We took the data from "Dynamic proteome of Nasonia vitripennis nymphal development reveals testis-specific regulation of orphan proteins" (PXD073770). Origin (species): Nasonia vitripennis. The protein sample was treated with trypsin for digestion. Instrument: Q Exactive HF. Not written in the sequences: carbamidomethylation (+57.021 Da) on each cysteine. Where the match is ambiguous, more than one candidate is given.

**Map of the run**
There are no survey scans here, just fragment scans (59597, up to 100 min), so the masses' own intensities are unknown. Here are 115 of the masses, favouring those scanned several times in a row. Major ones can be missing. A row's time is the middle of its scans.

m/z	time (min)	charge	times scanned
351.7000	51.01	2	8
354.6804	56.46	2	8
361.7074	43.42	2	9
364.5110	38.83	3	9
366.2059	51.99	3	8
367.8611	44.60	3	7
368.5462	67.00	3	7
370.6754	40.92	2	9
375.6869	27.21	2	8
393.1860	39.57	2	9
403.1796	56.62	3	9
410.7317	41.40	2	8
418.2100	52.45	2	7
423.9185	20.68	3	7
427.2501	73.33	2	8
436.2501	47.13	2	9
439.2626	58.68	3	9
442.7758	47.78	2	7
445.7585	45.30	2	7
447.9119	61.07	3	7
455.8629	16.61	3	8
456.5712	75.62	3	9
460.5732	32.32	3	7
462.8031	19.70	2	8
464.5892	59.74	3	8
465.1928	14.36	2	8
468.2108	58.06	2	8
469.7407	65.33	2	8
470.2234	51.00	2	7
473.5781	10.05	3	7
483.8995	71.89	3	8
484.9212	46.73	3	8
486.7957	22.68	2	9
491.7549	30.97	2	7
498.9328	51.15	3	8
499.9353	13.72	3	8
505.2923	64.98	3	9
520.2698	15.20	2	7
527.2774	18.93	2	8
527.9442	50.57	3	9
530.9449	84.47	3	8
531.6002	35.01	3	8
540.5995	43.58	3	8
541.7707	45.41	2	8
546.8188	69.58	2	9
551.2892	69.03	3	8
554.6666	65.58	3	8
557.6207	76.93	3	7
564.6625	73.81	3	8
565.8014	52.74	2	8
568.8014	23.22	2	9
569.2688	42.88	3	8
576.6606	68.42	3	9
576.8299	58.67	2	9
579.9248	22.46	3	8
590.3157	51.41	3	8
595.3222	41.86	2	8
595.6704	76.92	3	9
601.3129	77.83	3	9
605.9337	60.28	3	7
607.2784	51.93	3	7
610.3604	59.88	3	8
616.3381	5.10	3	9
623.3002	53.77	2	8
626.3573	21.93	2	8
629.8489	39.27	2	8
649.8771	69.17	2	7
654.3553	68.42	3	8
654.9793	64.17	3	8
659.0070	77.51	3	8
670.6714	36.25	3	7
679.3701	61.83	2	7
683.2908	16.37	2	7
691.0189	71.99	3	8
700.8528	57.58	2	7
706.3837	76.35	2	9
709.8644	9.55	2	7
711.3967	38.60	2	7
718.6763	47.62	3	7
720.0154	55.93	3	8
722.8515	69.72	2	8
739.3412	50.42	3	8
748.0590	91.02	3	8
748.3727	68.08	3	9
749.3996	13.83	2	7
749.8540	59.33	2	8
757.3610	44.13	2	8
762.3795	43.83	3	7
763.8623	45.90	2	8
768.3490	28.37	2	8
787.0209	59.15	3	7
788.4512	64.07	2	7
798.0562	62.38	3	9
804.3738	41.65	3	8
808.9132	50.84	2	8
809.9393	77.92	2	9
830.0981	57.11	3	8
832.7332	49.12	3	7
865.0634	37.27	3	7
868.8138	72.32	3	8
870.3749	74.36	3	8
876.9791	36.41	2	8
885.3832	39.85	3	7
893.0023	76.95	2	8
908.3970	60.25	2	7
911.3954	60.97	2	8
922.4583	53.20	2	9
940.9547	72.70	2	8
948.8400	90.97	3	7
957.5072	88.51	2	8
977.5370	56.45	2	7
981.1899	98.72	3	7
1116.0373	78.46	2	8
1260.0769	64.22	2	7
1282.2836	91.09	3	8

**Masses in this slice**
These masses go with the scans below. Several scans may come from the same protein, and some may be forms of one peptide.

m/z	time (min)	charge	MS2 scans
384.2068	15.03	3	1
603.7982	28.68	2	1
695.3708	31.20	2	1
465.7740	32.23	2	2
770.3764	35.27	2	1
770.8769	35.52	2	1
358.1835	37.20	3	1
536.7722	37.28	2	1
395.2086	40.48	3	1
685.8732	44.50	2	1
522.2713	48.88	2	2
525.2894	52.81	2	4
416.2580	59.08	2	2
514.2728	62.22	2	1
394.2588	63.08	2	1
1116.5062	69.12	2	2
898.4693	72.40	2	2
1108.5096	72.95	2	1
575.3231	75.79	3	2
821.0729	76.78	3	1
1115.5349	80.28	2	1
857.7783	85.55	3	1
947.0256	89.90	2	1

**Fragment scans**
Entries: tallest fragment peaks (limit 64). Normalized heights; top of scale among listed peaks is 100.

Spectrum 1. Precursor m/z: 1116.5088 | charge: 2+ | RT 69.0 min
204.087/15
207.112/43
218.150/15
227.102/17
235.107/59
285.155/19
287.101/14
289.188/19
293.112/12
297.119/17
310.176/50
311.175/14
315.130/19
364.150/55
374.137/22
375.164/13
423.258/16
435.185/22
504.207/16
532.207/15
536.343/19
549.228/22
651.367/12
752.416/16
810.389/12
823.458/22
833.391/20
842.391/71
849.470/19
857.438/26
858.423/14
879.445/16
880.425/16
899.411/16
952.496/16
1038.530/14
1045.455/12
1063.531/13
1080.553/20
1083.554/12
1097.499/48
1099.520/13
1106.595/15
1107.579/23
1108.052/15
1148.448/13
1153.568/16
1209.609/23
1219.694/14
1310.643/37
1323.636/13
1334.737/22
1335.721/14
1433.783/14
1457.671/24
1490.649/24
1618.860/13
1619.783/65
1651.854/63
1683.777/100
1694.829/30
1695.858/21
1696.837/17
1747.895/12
Suggested sequence: AYEANPEM[+15.9949]TEQEATDLIYK [very strong]
Source protein: Proteasome subunit beta (100116961, A0A7M7G353)
Fragment ions: y2 (310.176) | y3 (423.258) | y4 (536.343) | y5 (651.367) | y6 (752.416) | y7 (823.458) | y8 (952.496) | y9 (1080.553) | y11 (1310.643) | y12 (1457.671) | y14 (1683.777) | y14^2 (842.391) | y15^2 (899.411) | b2 (235.107) | b3 (364.150) | b4 (435.185) | b5 (549.228) | y9-NH3 (1063.531) | y14-CH4SO (1619.783) | y14-CH4SO^2 (810.389) | y14-H2O^2 (833.391) | b5-NH3 (532.207) | a2 (207.112) | int PE (227.102) | int YE (293.112) | int EAN-H2O (297.119) | int EAN (315.130) | int PEM[+15.9949] (374.137)

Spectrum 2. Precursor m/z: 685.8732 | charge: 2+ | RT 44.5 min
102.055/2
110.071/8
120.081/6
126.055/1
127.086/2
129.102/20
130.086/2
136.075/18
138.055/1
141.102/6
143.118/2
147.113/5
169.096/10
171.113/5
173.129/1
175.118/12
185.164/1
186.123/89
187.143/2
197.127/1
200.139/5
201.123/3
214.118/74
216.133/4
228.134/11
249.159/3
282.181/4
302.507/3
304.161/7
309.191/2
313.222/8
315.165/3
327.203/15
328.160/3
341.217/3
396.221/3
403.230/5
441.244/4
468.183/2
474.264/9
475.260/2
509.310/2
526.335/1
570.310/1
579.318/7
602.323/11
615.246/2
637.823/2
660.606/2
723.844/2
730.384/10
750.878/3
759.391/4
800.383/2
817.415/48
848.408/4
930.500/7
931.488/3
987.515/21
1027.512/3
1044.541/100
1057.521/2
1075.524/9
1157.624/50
Suggested sequence: NVIGGISQQAVER [very strong]
Source protein: Tubulin-specific chaperone D (A0A7M7Q0G9)
Fragment ions: y1 (175.118) | y2 (304.161) | y3 (403.230) | y4 (474.264) | y5 (602.323) | y6 (730.384) | y7 (817.415) | y8 (930.500) | y9 (987.515) | y10 (1044.541) | y11 (1157.624) | y11^2 (579.318) | b2 (214.118) | b3 (327.203) | b5 (441.244) | y7-NH3 (800.383) | y10-NH3 (1027.512) | y11-H2O^2 (570.310) | b3-H2O (309.191) | a2 (186.123) | int IG-CO (143.118) | int IG (171.113) | int IS-CO (173.129) | int IS (201.123) | int IGG (228.134) | int GGIS (315.165) | int QQA (328.160) | int IGGI (341.217) | imm(E) (102.055)

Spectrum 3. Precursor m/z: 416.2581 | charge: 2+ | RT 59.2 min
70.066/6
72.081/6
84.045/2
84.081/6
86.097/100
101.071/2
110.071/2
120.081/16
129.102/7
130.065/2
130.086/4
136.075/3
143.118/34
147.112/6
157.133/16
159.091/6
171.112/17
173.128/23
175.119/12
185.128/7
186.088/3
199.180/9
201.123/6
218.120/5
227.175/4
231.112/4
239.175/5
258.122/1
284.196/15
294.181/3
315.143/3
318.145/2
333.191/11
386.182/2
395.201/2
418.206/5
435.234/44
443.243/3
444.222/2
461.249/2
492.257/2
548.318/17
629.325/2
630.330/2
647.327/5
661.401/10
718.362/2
Suggested sequence: GLLLPYR [very strong]
Source protein: Tubulin-specific chaperone D (A0A7M7Q0G9)
Fragment ions: y1 (175.119) | y3 (435.234) | y4 (548.318) | y5 (661.401) | b2 (171.112) | b3 (284.196) | y3-NH3 (418.206) | a2 (143.118) | int LL-CO (199.180) | int LL (227.175) | imm(P) (70.066) | imm(L/I) (86.097) | imm(Y) (136.075)

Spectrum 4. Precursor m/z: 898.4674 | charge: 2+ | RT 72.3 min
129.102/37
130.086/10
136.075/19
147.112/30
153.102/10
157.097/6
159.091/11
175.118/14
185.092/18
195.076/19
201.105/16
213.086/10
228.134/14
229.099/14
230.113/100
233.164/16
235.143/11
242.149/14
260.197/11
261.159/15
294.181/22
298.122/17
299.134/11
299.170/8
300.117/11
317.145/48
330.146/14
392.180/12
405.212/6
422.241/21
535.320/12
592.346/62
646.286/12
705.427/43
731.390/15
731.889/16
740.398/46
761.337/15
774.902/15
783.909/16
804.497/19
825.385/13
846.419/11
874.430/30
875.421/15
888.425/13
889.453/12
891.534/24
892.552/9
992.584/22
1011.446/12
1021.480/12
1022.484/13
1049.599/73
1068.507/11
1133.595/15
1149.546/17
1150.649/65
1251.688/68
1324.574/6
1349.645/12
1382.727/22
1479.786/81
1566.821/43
Suggested sequence: TQSPMTTGTSVIGLQFK [very strong]
Source protein: Proteasome subunit beta (100116961, A0A7M7G353)
Fragment ions: y1 (147.112) | y2 (294.181) | y3 (422.241) | y4 (535.320) | y5 (592.346) | y6 (705.427) | y7 (804.497) | y8 (891.534) | y9 (992.584) | y10 (1049.599) | y11 (1150.649) | y12 (1251.688) | y13 (1382.727) | y14 (1479.786) | y14^2 (740.398) | y15 (1566.821) | y15^2 (783.909) | b2 (230.113) | b3 (317.145) | b6 (646.286) | y1-H2O (129.102) | y1-NH3 (130.086) | y3-NH3 (405.212) | y14-H2O^2 (731.390) | y14-NH3^2 (731.889) | y15-H2O^2 (774.902) | b2-NH3 (213.086) | b3-H2O (299.134) | b3-NH3 (300.117) | precursor-H2O^2 (889.453) | int SP-CO (157.097) | int SP (185.092) | int PM-CO (201.105) | int PM (229.099) | int LQ (242.149) | int GLQ (299.170) | int PMT (330.146)

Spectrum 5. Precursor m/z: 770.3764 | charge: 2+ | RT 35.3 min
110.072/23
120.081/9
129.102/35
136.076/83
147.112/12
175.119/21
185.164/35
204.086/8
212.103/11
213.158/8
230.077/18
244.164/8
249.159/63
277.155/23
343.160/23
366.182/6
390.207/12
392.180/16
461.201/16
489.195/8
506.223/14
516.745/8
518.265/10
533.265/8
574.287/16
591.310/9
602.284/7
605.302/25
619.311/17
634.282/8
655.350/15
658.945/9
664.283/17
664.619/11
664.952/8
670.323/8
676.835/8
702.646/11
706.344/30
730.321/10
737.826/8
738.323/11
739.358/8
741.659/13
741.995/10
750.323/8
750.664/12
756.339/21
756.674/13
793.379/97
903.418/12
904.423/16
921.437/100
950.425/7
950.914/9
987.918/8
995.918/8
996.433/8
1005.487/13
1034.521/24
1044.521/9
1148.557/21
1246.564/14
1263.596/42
Suggested sequence: YLDNLQSTSQTNR [very strong]
Source protein: Tubulin-specific chaperone D (A0A7M7Q0G9)
Fragment ions: y1 (175.119) | y3 (390.207) | y4 (518.265) | y5 (605.302) | y6 (706.344) | y7 (793.379) | y8 (921.437) | y9 (1034.521) | y10 (1148.557) | y11 (1263.596) | b2 (277.155) | b3 (392.180) | b4 (506.223) | b5 (619.311) | y8-H2O (903.418) | y8-NH3 (904.423) | y11-NH3 (1246.564) | b4-NH3 (489.195) | b5-NH3 (602.284) | a2 (249.159) | a5 (591.310) | int DN (230.077) | int LDN (343.160) | imm(Y) (136.076)

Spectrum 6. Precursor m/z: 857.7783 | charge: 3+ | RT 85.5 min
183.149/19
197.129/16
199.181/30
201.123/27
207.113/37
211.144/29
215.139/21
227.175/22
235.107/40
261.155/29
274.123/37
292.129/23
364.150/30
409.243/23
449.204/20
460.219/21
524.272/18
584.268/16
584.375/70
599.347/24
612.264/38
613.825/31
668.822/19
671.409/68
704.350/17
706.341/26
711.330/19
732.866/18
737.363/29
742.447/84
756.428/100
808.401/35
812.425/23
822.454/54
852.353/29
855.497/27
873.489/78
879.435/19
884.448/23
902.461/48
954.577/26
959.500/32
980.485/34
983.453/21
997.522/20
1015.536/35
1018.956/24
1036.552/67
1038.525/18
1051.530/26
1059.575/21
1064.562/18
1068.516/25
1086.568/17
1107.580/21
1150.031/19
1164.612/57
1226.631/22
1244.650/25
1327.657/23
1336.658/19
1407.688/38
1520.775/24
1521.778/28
Suggested sequence: LGTAFTDPVIATGYGAYMASPLLNK [very strong]
Source protein: Proteasome subunit beta (100116961, A0A7M7G353)
Fragment ions: y2 (261.155) | y5 (584.375) | y6 (671.409) | y7 (742.447) | y8 (873.489) | y9 (1036.552) | y10 (1107.580) | y11 (1164.612) | y12 (1327.657) | b7 (706.341) | b9 (902.461) | b10 (1015.536) | b11 (1086.568) | b13 (1244.650) | b14 (1407.688) | b9-H2O (884.448) | b10-H2O (997.522) | b13-H2O (1226.631) | int YGA (292.129) | int FTD (364.150)

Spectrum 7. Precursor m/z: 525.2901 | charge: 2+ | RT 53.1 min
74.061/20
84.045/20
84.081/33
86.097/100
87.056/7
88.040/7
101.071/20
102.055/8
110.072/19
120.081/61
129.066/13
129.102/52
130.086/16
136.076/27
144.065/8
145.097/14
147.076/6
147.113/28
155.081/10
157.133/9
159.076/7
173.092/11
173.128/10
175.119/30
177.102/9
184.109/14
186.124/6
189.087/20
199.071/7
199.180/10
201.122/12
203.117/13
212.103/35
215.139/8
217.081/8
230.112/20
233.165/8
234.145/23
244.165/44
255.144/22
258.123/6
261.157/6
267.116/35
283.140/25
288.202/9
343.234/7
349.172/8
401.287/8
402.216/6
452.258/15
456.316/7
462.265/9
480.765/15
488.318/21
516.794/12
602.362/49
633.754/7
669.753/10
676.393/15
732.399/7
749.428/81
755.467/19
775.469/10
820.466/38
Suggested sequence: AGTAFNSLIR [very strong]
Source protein: Tubulin-specific chaperone D (A0A7M7Q0G9)
Fragment ions: y1 (175.119) | y2 (288.202) | y3 (401.287) | y4 (488.318) | y5 (602.362) | y6 (749.428) | y7 (820.466) | b2 (129.066) | b3 (230.112) | y6-NH3 (732.399) | y8-H2O^2 (452.258) | y9-H2O^2 (480.765) | b3-H2O (212.103) | b4-H2O (283.140) | a2 (101.071) | int TA-CO (145.097) | int TA-H2O (155.081) | int GT (159.076) | int TA (173.092) | int SL-CO (173.128) | int SL (201.122) | imm(T) (74.061) | imm(L/I) (86.097) | imm(N) (87.056) | imm(F) (120.081)

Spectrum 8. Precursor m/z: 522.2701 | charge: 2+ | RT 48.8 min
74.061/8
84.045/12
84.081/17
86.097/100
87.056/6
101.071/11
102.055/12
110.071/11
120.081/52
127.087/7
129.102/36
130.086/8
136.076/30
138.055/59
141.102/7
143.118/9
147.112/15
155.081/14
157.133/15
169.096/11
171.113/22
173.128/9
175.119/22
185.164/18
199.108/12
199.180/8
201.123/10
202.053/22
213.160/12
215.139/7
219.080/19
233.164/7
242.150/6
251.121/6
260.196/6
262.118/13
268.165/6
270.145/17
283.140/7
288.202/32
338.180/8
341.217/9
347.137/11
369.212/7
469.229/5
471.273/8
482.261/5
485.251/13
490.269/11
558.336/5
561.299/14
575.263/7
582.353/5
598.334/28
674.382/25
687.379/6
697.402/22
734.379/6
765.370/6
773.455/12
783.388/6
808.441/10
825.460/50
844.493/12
Suggested sequence: AM[+15.9949]QVLFYR [very strong]
Source protein: Proteasome subunit beta (100116961, A0A7M7G353)
Fragment ions: y1 (175.119) | y2 (338.180) | y3 (485.251) | y4 (598.334) | y5 (697.402) | y6 (825.460) | b2 (219.080) | b3 (347.137) | y6-NH3 (808.441) | b2-CH4SO (155.081) | b3-CH4SO (283.140) | precursor-CH4SO^2 (490.269) | int QVL (341.217) | imm(Q-NH3) (84.045) | imm(L/I) (86.097) | imm(Q) (101.071) | imm(F) (120.081) | imm(Y) (136.076)

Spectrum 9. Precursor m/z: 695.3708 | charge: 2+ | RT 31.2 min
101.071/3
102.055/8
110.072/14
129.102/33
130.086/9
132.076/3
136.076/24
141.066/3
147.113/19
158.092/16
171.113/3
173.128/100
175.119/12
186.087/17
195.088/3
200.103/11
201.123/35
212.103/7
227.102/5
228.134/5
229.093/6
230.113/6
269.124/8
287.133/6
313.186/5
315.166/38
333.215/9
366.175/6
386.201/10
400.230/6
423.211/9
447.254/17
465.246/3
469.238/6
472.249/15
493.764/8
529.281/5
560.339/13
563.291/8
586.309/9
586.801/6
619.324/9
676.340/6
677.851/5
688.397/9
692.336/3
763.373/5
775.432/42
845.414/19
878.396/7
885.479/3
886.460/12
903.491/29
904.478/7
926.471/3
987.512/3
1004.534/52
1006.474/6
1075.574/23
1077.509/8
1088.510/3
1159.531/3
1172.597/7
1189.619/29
Suggested sequence: SINATQSQLNSVK [very strong]
Source protein: Tubulin-specific chaperone D (A0A7M7Q0G9)
Fragment ions: y1 (147.113) | y3 (333.215) | y4 (447.254) | y5 (560.339) | y6 (688.397) | y7 (775.432) | y8 (903.491) | y9 (1004.534) | y10 (1075.574) | y11 (1189.619) | b2 (201.123) | b3 (315.166) | b4 (386.201) | y1-H2O (129.102) | y1-NH3 (130.086) | y8-H2O (885.479) | y8-NH3 (886.460) | y9-NH3 (987.512) | y9-H2O^2 (493.764) | y10-H2O^2 (529.281) | y11-NH3 (1172.597) | y11-H2O^2 (586.309) | y11-NH3^2 (586.801) | b5-H2O (469.238) | a2 (173.128) | int NA-CO (158.092) | int NA (186.087) | int TQ-H2O (212.103) | int IN (228.134) | int TQ (230.113) | int NAT-H2O (269.124) | int NAT (287.133) | imm(Q) (101.071)

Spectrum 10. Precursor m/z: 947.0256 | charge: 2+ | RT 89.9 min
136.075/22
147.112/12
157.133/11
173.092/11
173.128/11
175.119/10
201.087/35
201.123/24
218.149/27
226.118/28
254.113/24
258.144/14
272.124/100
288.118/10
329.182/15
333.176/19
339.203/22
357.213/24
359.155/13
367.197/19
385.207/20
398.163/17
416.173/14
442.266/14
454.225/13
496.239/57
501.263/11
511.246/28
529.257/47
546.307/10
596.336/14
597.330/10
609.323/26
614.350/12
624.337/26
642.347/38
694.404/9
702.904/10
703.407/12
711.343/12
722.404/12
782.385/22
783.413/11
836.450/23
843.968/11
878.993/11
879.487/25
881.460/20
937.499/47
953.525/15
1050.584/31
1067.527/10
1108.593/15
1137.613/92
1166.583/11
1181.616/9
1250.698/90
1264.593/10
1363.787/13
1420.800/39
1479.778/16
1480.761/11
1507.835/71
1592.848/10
Suggested sequence: EAAISGILSLTNLIYDAK with an M+1 precursor [very strong]
Source protein: Tubulin-specific chaperone D (A0A7M7Q0G9)
Fragment ions: y1 (147.112) | y2 (218.149) | y3 (333.176) | y4 (496.239) | y5 (609.323) | y6 (722.404) | y7 (836.450) | y8 (937.499) | y9 (1050.584) | y10 (1137.613) | y11 (1250.698) | y12 (1363.787) | y13 (1420.800) | y14 (1507.835) | b2 (201.087) | b3 (272.124) | b4 (385.207) | b6 (529.257) | b7 (642.347) | y2-NH3 (201.123) | b3-H2O (254.113) | b4-H2O (367.197) | b5-H2O (454.225) | b6-H2O (511.246) | b7-H2O (624.337) | a2 (173.092) | a4 (357.213) | a6 (501.263) | a7 (614.350) | int ISG (258.144) | int LTN (329.182) | int LTNL (442.266) | imm(Y) (136.075)

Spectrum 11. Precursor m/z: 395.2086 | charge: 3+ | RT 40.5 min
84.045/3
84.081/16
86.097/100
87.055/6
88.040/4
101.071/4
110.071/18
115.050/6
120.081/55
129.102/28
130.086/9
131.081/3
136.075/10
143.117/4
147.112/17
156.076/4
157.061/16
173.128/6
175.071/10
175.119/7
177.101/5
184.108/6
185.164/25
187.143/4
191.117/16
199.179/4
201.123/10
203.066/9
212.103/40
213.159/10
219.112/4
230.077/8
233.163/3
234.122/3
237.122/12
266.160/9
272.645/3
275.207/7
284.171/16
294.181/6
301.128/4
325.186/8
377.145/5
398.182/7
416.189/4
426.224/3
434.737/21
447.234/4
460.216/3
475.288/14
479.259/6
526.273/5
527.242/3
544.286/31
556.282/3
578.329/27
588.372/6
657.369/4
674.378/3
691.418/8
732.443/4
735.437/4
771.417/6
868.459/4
Suggested sequence: SDLPNIPYHK [very strong]
Source protein: Tubulin-specific chaperone D (A0A7M7Q0G9)
Fragment ions: y1 (147.112) | y2 (284.171) | y3 (447.234) | y4 (544.286) | y4^2 (272.645) | y5 (657.369) | y6 (771.417) | y7 (868.459) | y7^2 (434.737) | b2 (203.066) | b5 (527.242) | y1-H2O (129.102) | y1-NH3 (130.086) | y2-H2O (266.160) | y4-H2O (526.273) | y7-NH3^2 (426.224) | a2 (175.071) | int LPN (325.186) | int PYH (398.182) | imm(K-NH3) (84.081) | imm(L/I) (86.097) | imm(N) (87.055) | imm(D) (88.040) | imm(H) (110.071) | imm(Y) (136.075)

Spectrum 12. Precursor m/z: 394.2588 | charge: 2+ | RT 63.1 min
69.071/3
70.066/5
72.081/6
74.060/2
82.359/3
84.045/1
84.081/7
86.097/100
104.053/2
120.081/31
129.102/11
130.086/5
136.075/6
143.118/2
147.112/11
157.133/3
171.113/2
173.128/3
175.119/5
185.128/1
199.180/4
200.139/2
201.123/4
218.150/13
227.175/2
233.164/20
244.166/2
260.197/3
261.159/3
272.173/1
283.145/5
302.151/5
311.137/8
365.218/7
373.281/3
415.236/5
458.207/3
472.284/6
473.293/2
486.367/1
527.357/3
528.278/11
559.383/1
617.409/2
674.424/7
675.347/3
Suggested sequence: IGMILLK [very strong]
Source protein: Tubulin-specific chaperone D (A0A7M7Q0G9)
Fragment ions: y1 (147.112) | y2 (260.197) | y3 (373.281) | y4 (486.367) | y5 (617.409) | y6 (674.424) | b2 (171.113) | b3 (302.151) | b4 (415.236) | y1-H2O (129.102) | y1-NH3 (130.086) | a2 (143.118) | int IL-CO (199.180) | int IL (227.175) | imm(K-NH3) (84.081) | imm(L/I) (86.097) | imm(M) (104.053)

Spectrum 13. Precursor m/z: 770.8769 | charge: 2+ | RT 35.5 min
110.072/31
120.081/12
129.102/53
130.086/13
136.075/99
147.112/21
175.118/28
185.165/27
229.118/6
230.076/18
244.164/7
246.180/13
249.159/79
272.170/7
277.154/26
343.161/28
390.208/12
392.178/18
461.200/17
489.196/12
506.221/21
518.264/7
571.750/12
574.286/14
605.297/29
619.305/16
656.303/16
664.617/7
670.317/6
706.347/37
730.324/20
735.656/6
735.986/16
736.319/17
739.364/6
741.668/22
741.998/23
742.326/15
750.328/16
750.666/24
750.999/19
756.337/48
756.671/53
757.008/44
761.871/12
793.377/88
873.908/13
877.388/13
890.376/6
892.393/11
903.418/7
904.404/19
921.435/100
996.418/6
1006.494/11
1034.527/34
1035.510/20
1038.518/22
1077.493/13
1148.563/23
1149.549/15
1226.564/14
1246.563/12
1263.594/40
Suggested sequence: YLDNLQSTSQTNR with an M+1 precursor [very strong]
Source protein: Tubulin-specific chaperone D (A0A7M7Q0G9)
Fragment ions: y1 (175.118) | y3 (390.208) | y4 (518.264) | y5 (605.297) | y6 (706.347) | y7 (793.377) | y8 (921.435) | y9 (1034.527) | y10 (1148.563) | y11 (1263.594) | b2 (277.154) | b3 (392.178) | b4 (506.221) | b5 (619.305) | y8-H2O (903.418) | y8-NH3 (904.404) | y11-NH3 (1246.563) | b4-NH3 (489.196) | a2 (249.159) | int LD (229.118) | int DN (230.076) | int LDN (343.161) | imm(Y) (136.075)

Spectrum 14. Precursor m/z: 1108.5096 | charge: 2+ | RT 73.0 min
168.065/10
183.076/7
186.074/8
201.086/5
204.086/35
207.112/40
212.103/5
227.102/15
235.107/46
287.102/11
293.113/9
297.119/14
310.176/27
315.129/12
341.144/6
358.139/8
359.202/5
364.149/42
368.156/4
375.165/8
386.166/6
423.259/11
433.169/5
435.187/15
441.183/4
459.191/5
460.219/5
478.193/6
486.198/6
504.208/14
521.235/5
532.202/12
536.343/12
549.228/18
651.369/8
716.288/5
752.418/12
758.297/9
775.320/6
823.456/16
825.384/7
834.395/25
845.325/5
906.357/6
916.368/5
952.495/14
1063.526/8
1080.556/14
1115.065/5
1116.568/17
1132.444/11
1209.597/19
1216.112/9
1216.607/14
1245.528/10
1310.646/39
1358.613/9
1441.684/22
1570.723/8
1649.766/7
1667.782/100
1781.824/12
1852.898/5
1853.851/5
Against scan 1, this peptide measures about 16.00 Da lighter. Recurring here: scan 1's y3, y4, y5, y6, y7, y8, y9 and y11. Shifted by that mass, divided by the ion's charge: that scan's y12 to 1441.684, y14 to 1667.782, y14^2 to 834.395.
Suggested sequence: AYEANPEMTEQEATDLIYK [very strong]
Source protein: Proteasome subunit beta (100116961, A0A7M7G353)
Fragment ions: y2 (310.176) | y3 (423.259) | y4 (536.343) | y5 (651.369) | y6 (752.418) | y7 (823.456) | y8 (952.495) | y9 (1080.556) | y10 (1209.597) | y11 (1310.646) | y12 (1441.684) | y13 (1570.723) | y14 (1667.782) | y14^2 (834.395) | y15 (1781.824) | b2 (235.107) | b3 (364.149) | b4 (435.187) | b5 (549.228) | b7 (775.320) | b8 (906.357) | y9-NH3 (1063.526) | y14-H2O (1649.766) | y14-H2O^2 (825.384) | b5-NH3 (532.202) | b7-NH3 (758.297) | a2 (207.112) | a5 (521.235) | int EA-H2O (183.076) | int EA (201.086) | int NP (212.103) | int PE (227.102) | int YE (293.113) | int EAN-H2O (297.119) | int EAN (315.129) | int NPE (341.144) | int PEMT (459.191) | int YEAN (478.193) | int PEMTEQ (716.288)

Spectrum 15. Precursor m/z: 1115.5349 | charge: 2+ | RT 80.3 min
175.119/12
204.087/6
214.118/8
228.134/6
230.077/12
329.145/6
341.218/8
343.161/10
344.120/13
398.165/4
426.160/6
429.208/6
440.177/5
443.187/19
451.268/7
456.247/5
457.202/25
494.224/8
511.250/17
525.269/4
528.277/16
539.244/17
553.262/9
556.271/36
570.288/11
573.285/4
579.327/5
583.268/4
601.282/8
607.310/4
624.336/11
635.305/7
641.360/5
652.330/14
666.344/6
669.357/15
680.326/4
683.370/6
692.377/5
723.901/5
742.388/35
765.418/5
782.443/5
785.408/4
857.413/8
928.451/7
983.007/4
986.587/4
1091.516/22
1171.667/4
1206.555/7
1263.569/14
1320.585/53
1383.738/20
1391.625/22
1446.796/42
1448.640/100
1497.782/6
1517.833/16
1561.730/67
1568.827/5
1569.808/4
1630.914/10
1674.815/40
Suggested sequence: VNDNIILGAGGDYADYQYLR [strong]
Source protein: Proteasome subunit beta (100116961, A0A7M7G353)
Fragment ions: y1 (175.119) | y3 (451.268) | y4 (579.327) | y5 (742.388) | y6 (857.413) | y7 (928.451) | y8 (1091.516) | y9 (1206.555) | y10 (1263.569) | y11 (1320.585) | y12 (1391.625) | y13 (1448.640) | y14 (1561.730) | y15 (1674.815) | b2 (214.118) | b3 (329.145) | b4 (443.187) | b5 (556.271) | b6 (669.357) | b7 (782.443) | b4-NH3 (426.160) | b5-NH3 (539.244) | b6-NH3 (652.330) | b7-NH3 (765.418) | a5 (528.277) | a6 (641.360) | int NI (228.134) | int ND (230.077) | int NII (341.218) | int DNI (343.161) | int NDN (344.120) | int DNII (456.247) | int NDNI (457.202)

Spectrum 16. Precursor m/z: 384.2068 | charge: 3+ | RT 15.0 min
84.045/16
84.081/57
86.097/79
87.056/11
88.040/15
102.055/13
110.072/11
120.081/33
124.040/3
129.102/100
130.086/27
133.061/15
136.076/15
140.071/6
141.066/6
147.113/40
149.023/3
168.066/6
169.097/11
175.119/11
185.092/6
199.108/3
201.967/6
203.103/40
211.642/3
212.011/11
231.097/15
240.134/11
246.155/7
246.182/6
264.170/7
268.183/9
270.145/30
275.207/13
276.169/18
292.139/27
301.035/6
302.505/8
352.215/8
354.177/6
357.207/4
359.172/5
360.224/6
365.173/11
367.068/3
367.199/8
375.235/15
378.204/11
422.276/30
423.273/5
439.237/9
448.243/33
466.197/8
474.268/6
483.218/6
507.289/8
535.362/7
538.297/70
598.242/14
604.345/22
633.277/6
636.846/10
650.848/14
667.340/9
Suggested sequence: EKNEDIFKK [strong]
Source protein: Tubulin-specific chaperone D (A0A7M7Q0G9)
Fragment ions: y1 (147.113) | y2 (275.207) | y3 (422.276) | y3^2 (211.642) | y4 (535.362) | y4^2 (268.183) | b6^2 (365.173) | y1-H2O (129.102) | y1-NH3 (130.086) | b2-H2O (240.134) | b3-H2O (354.177) | b4-H2O (483.218) | b5-H2O (598.242) | a1 (102.055) | precursor-H2O^3 (378.204) | imm(E-H2O) (84.045) | imm(K-NH3) (84.081) | imm(L/I) (86.097) | imm(N) (87.056) | imm(D) (88.040) | imm(F) (120.081)

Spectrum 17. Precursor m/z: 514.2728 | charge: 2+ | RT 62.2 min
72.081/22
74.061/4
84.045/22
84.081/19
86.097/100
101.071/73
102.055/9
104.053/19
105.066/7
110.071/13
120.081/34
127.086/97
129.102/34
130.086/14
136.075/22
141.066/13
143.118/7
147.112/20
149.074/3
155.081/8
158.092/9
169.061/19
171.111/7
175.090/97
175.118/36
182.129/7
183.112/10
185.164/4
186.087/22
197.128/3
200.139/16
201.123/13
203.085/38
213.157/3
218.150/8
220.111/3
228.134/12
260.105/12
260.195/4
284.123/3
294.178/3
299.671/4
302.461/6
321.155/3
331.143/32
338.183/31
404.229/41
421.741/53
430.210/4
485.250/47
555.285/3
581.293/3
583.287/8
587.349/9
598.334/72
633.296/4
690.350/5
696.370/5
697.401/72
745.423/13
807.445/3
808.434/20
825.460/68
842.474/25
Compared with scan 8, this peptide measures about 15.99 Da lighter. The peaks in common include scan 8's y1, y2, y3, y4, y5 and y6. Moved by the same mass: that scan's b2 to 203.085, b3 to 331.143.
Suggested sequence: AMQVLFYR [very strong]
Source protein: Proteasome subunit beta (100116961, A0A7M7G353)
Fragment ions: y1 (175.118) | y2 (338.183) | y3 (485.250) | y4 (598.334) | y4^2 (299.671) | y5 (697.401) | y6 (825.460) | b2 (203.085) | b3 (331.143) | b4 (430.210) | y1-NH3 (158.092) | y2-NH3 (321.155) | y6-NH3 (808.434) | a2 (175.090) | int VL-CO (185.164) | int QV-CO (200.139) | int VL (213.157) | int QV (228.134) | int MQ (260.105) | imm(V) (72.081) | imm(Q-NH3) (84.045) | imm(L/I) (86.097) | imm(Q) (101.071) | imm(M) (104.053) | imm(F) (120.081) | imm(Y) (136.075)

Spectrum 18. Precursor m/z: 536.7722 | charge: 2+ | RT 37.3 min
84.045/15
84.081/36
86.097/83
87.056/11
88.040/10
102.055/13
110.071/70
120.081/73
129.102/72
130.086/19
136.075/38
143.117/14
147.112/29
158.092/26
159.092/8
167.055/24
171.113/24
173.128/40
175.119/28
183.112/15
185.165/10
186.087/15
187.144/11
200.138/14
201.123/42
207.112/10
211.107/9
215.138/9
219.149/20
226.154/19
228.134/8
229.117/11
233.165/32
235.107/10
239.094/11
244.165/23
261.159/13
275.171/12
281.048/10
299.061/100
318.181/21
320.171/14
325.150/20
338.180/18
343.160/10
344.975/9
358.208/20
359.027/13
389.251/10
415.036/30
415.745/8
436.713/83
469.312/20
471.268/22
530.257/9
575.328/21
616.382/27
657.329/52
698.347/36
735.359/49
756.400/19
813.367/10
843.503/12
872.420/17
Suggested sequence: SLHCWLTR [very strong]
Source protein: Proteasome subunit beta (100116961, A0A7M7G353)
Fragment ions: y1 (175.119) | y3 (389.251) | y4 (575.328) | y5 (735.359) | y6 (872.420) | y6^2 (436.713) | b2 (201.123) | b3 (338.180) | y1-NH3 (158.092) | b2-H2O (183.112) | b3-H2O (320.171) | a2 (173.128) | imm(L/I) (86.097) | imm(H) (110.071) | imm(W) (159.092)

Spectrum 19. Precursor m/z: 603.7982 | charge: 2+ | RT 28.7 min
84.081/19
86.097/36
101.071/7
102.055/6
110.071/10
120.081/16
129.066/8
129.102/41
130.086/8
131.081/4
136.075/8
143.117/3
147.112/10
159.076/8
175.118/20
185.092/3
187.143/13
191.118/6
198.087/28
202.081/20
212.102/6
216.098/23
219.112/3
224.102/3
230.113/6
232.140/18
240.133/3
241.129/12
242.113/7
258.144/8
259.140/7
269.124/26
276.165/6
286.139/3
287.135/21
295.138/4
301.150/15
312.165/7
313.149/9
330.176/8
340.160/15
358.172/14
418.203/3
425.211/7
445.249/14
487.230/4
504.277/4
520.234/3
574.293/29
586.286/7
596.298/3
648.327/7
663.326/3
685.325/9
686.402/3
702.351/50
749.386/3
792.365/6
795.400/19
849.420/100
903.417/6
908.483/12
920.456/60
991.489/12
Suggested sequence: AGSAAFQENVGR [very strong]
Source protein: Tubulin-specific chaperone D (A0A7M7Q0G9)
Fragment ions: y1 (175.118) | y2 (232.140) | y4 (445.249) | y5 (574.293) | y6 (702.351) | y7 (849.420) | y7^2 (425.211) | y8 (920.456) | y9 (991.489) | b2 (129.066) | b3 (216.098) | b4 (287.135) | b5 (358.172) | y6-NH3 (685.325) | b3-H2O (198.087) | b4-H2O (269.124) | b5-H2O (340.160) | b6-H2O (487.230) | a2 (101.071) | a4 (259.140) | a5 (330.176) | int SA-CO (131.081) | int SA (159.076) | int AF-CO (191.118) | int SAA-H2O (212.102) | int AF (219.112) | int SAA (230.113) | imm(E) (102.055) | imm(F) (120.081)

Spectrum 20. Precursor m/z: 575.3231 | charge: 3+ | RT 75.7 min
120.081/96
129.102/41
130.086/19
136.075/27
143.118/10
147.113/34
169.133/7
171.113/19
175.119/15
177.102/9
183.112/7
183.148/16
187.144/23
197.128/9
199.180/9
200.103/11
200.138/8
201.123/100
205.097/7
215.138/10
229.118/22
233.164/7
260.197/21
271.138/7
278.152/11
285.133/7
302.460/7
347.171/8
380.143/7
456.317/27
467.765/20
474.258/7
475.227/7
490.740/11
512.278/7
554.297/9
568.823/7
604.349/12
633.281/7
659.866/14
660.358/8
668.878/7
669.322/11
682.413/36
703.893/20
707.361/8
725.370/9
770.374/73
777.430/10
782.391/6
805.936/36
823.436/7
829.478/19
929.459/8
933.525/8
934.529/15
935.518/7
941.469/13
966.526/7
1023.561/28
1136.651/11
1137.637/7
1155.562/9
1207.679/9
Suggested sequence: IGFAQAIGHFPEPVLK [very strong]
Source protein: Tubulin-specific chaperone D (A0A7M7Q0G9)
Fragment ions: y1 (147.113) | y2 (260.197) | y4 (456.317) | y6 (682.413) | y7 (829.478) | y9 (1023.561) | y9^2 (512.278) | y10 (1136.651) | y10^2 (568.823) | y11 (1207.679) | y11^2 (604.349) | y13^2 (703.893) | y14^2 (777.430) | y15^2 (805.936) | b2 (171.113) | y1-H2O (129.102) | y1-NH3 (130.086) | y12-NH3^2 (659.866) | a2 (143.118) | int PV-CO (169.133) | int GF-CO (177.102) | int PV (197.128) | int AQ (200.103) | int GF (205.097) | int AQA (271.138) | int HF (285.133) | int FAQ (347.171) | imm(F) (120.081)

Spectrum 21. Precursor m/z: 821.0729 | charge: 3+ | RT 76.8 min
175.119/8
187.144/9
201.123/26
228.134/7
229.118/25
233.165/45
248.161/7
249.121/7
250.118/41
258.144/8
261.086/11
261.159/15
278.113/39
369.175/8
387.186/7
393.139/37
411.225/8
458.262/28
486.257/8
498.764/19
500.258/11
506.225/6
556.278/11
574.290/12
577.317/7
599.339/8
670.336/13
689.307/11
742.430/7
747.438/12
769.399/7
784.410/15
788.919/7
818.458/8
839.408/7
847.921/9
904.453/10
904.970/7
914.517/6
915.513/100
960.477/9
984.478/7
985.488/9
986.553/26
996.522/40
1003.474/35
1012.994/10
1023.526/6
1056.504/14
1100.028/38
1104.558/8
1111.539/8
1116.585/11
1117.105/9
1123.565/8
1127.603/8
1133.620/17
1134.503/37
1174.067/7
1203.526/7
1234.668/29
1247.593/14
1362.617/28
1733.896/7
Suggested sequence: LFSSGCIQNILDDPDNEIPRR with an M+2 precursor [very strong]
Source protein: Tubulin-specific chaperone D (A0A7M7Q0G9)
Fragment ions: y1 (175.119) | y8 (996.522) | y8^2 (498.764) | y9 (1111.539) | y9^2 (556.278) | y11^2 (670.336) | y14^2 (847.921) | y15^2 (904.453) | y16^2 (984.478) | y17^2 (1012.994) | y18^2 (1056.504) | y19^2 (1100.028) | b2 (261.159) | y14-NH3^2 (839.408) | a2 (233.165)

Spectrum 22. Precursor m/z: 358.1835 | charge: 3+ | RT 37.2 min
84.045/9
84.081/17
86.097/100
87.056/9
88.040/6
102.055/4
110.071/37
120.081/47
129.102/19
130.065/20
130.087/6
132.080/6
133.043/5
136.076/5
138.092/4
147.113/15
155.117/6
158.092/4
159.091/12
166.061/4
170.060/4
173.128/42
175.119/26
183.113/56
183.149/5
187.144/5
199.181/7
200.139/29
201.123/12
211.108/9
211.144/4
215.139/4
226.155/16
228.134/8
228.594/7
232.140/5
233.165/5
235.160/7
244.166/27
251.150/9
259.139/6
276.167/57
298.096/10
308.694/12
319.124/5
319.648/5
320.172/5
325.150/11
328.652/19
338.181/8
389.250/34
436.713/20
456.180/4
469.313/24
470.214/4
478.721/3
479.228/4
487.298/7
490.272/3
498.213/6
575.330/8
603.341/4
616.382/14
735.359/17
Same neutral mass as scan 18, in a different charge state and at about the same time. The peaks in common include scan 18's b2, b3, y1, y3, y4, y5 and y6^2.
Suggested sequence: SLHCWLTR [very strong]
Source protein: Proteasome subunit beta (100116961, A0A7M7G353)
Fragment ions: y1 (175.119) | y2 (276.167) | y3 (389.250) | y4 (575.330) | y5 (735.359) | y6^2 (436.713) | b2 (201.123) | b3 (338.181) | b4 (498.213) | y1-NH3 (158.092) | y2-NH3 (259.139) | b2-H2O (183.113) | b3-H2O (320.172) | a2 (173.128) | a4 (470.214) | int LT-CO (187.144) | int LT (215.139) | int LH (251.150) | int HC (298.096) | imm(L/I) (86.097) | imm(H) (110.071) | imm(C(cam)) (133.043) | imm(W) (159.091)

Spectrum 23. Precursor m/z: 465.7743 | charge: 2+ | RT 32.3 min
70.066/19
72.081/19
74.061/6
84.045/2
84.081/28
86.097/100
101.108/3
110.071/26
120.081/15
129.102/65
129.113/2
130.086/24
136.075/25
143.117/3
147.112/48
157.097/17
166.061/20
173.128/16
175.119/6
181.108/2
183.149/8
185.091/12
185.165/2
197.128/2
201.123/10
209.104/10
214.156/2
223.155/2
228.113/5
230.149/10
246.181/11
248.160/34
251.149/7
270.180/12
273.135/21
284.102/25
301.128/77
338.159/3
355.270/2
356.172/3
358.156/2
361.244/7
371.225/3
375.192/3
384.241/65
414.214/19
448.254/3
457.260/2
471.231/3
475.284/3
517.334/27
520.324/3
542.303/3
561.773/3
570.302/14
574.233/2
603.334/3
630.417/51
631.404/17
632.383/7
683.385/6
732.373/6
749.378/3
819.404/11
Suggested sequence: YHLGVITK [very strong]
Source protein: Proteasome subunit beta (100116961, A0A7M7G353)
Fragment ions: y1 (147.112) | y2 (248.160) | y3 (361.244) | y5 (517.334) | y6 (630.417) | y7^2 (384.241) | b2 (301.128) | b3 (414.214) | b4 (471.231) | b5 (570.302) | b6 (683.385) | y1-H2O (129.102) | y1-NH3 (130.086) | y2-H2O (230.149) | a2 (273.135) | a5 (542.303) | precursor-NH3^2 (457.260) | int GV (157.097) | int HL-CO (223.155) | int HL (251.149) | int LGV (270.180) | int GVIT (371.225) | imm(V) (72.081) | imm(T) (74.061) | imm(K-NH3) (84.081) | imm(L/I) (86.097) | imm(K) (101.108) | imm(H) (110.071) | imm(Y) (136.075)

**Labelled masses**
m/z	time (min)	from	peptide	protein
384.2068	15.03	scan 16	EKNEDIFKK	Tubulin-specific chaperone D (A0A7M7Q0G9)
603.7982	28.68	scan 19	AGSAAFQENVGR	Tubulin-specific chaperone D (A0A7M7Q0G9)
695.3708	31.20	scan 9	SINATQSQLNSVK	Tubulin-specific chaperone D (A0A7M7Q0G9)
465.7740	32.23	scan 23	YHLGVITK	Proteasome subunit beta (A0A7M7G353)
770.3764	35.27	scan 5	YLDNLQSTSQTNR	Tubulin-specific chaperone D (A0A7M7Q0G9)
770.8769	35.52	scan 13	YLDNLQSTSQTNR with an M+1 precursor	Tubulin-specific chaperone D (A0A7M7Q0G9)
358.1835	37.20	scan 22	SLHCWLTR	Proteasome subunit beta (A0A7M7G353)
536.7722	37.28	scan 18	SLHCWLTR	Proteasome subunit beta (A0A7M7G353)
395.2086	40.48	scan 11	SDLPNIPYHK	Tubulin-specific chaperone D (A0A7M7Q0G9)
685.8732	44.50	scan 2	NVIGGISQQAVER	Tubulin-specific chaperone D (A0A7M7Q0G9)
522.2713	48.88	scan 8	AM[+15.9949]QVLFYR	Proteasome subunit beta (A0A7M7G353)
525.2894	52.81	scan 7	AGTAFNSLIR	Tubulin-specific chaperone D (A0A7M7Q0G9)
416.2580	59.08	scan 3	GLLLPYR	Tubulin-specific chaperone D (A0A7M7Q0G9)
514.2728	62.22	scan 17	AMQVLFYR	Proteasome subunit beta (A0A7M7G353)
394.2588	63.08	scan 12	IGMILLK	Tubulin-specific chaperone D (A0A7M7Q0G9)
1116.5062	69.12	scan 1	AYEANPEM[+15.9949]TEQEATDLIYK	Proteasome subunit beta (A0A7M7G353)
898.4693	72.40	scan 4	TQSPMTTGTSVIGLQFK	Proteasome subunit beta (A0A7M7G353)
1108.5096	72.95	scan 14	AYEANPEMTEQEATDLIYK	Proteasome subunit beta (A0A7M7G353)
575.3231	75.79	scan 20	IGFAQAIGHFPEPVLK	Tubulin-specific chaperone D (A0A7M7Q0G9)
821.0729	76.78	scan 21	LFSSGCIQNILDDPDNEIPRR with an M+2 precursor	Tubulin-specific chaperone D (A0A7M7Q0G9)
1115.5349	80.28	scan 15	VNDNIILGAGGDYADYQYLR	Proteasome subunit beta (A0A7M7G353)
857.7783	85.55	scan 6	LGTAFTDPVIATGYGAYMASPLLNK	Proteasome subunit beta (A0A7M7G353)
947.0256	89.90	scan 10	EAAISGILSLTNLIYDAK with an M+1 precursor	Tubulin-specific chaperone D (A0A7M7Q0G9)

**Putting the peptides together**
- Scans 1, 4, 6, 8, 14, 15, 17, 18, 22 and 23: 7 peptides of Proteasome subunit beta (100116961, A0A7M7G353). These scans cover residues 43-59, 87-106, 129-136, 170-221 and 229-236 of its 262 residues.
- Scans 2, 3, 5, 7, 9, 10, 11, 12, 13, 16, 19, 20 and 21: 12 peptides of Tubulin-specific chaperone D (A0A7M7Q0G9). These scans cover residues 285-291, 413-419, 492-503, 729-766, 838-855, 867-879, 887-906, 1013-1033 and 1044-1056 of its 1155 residues.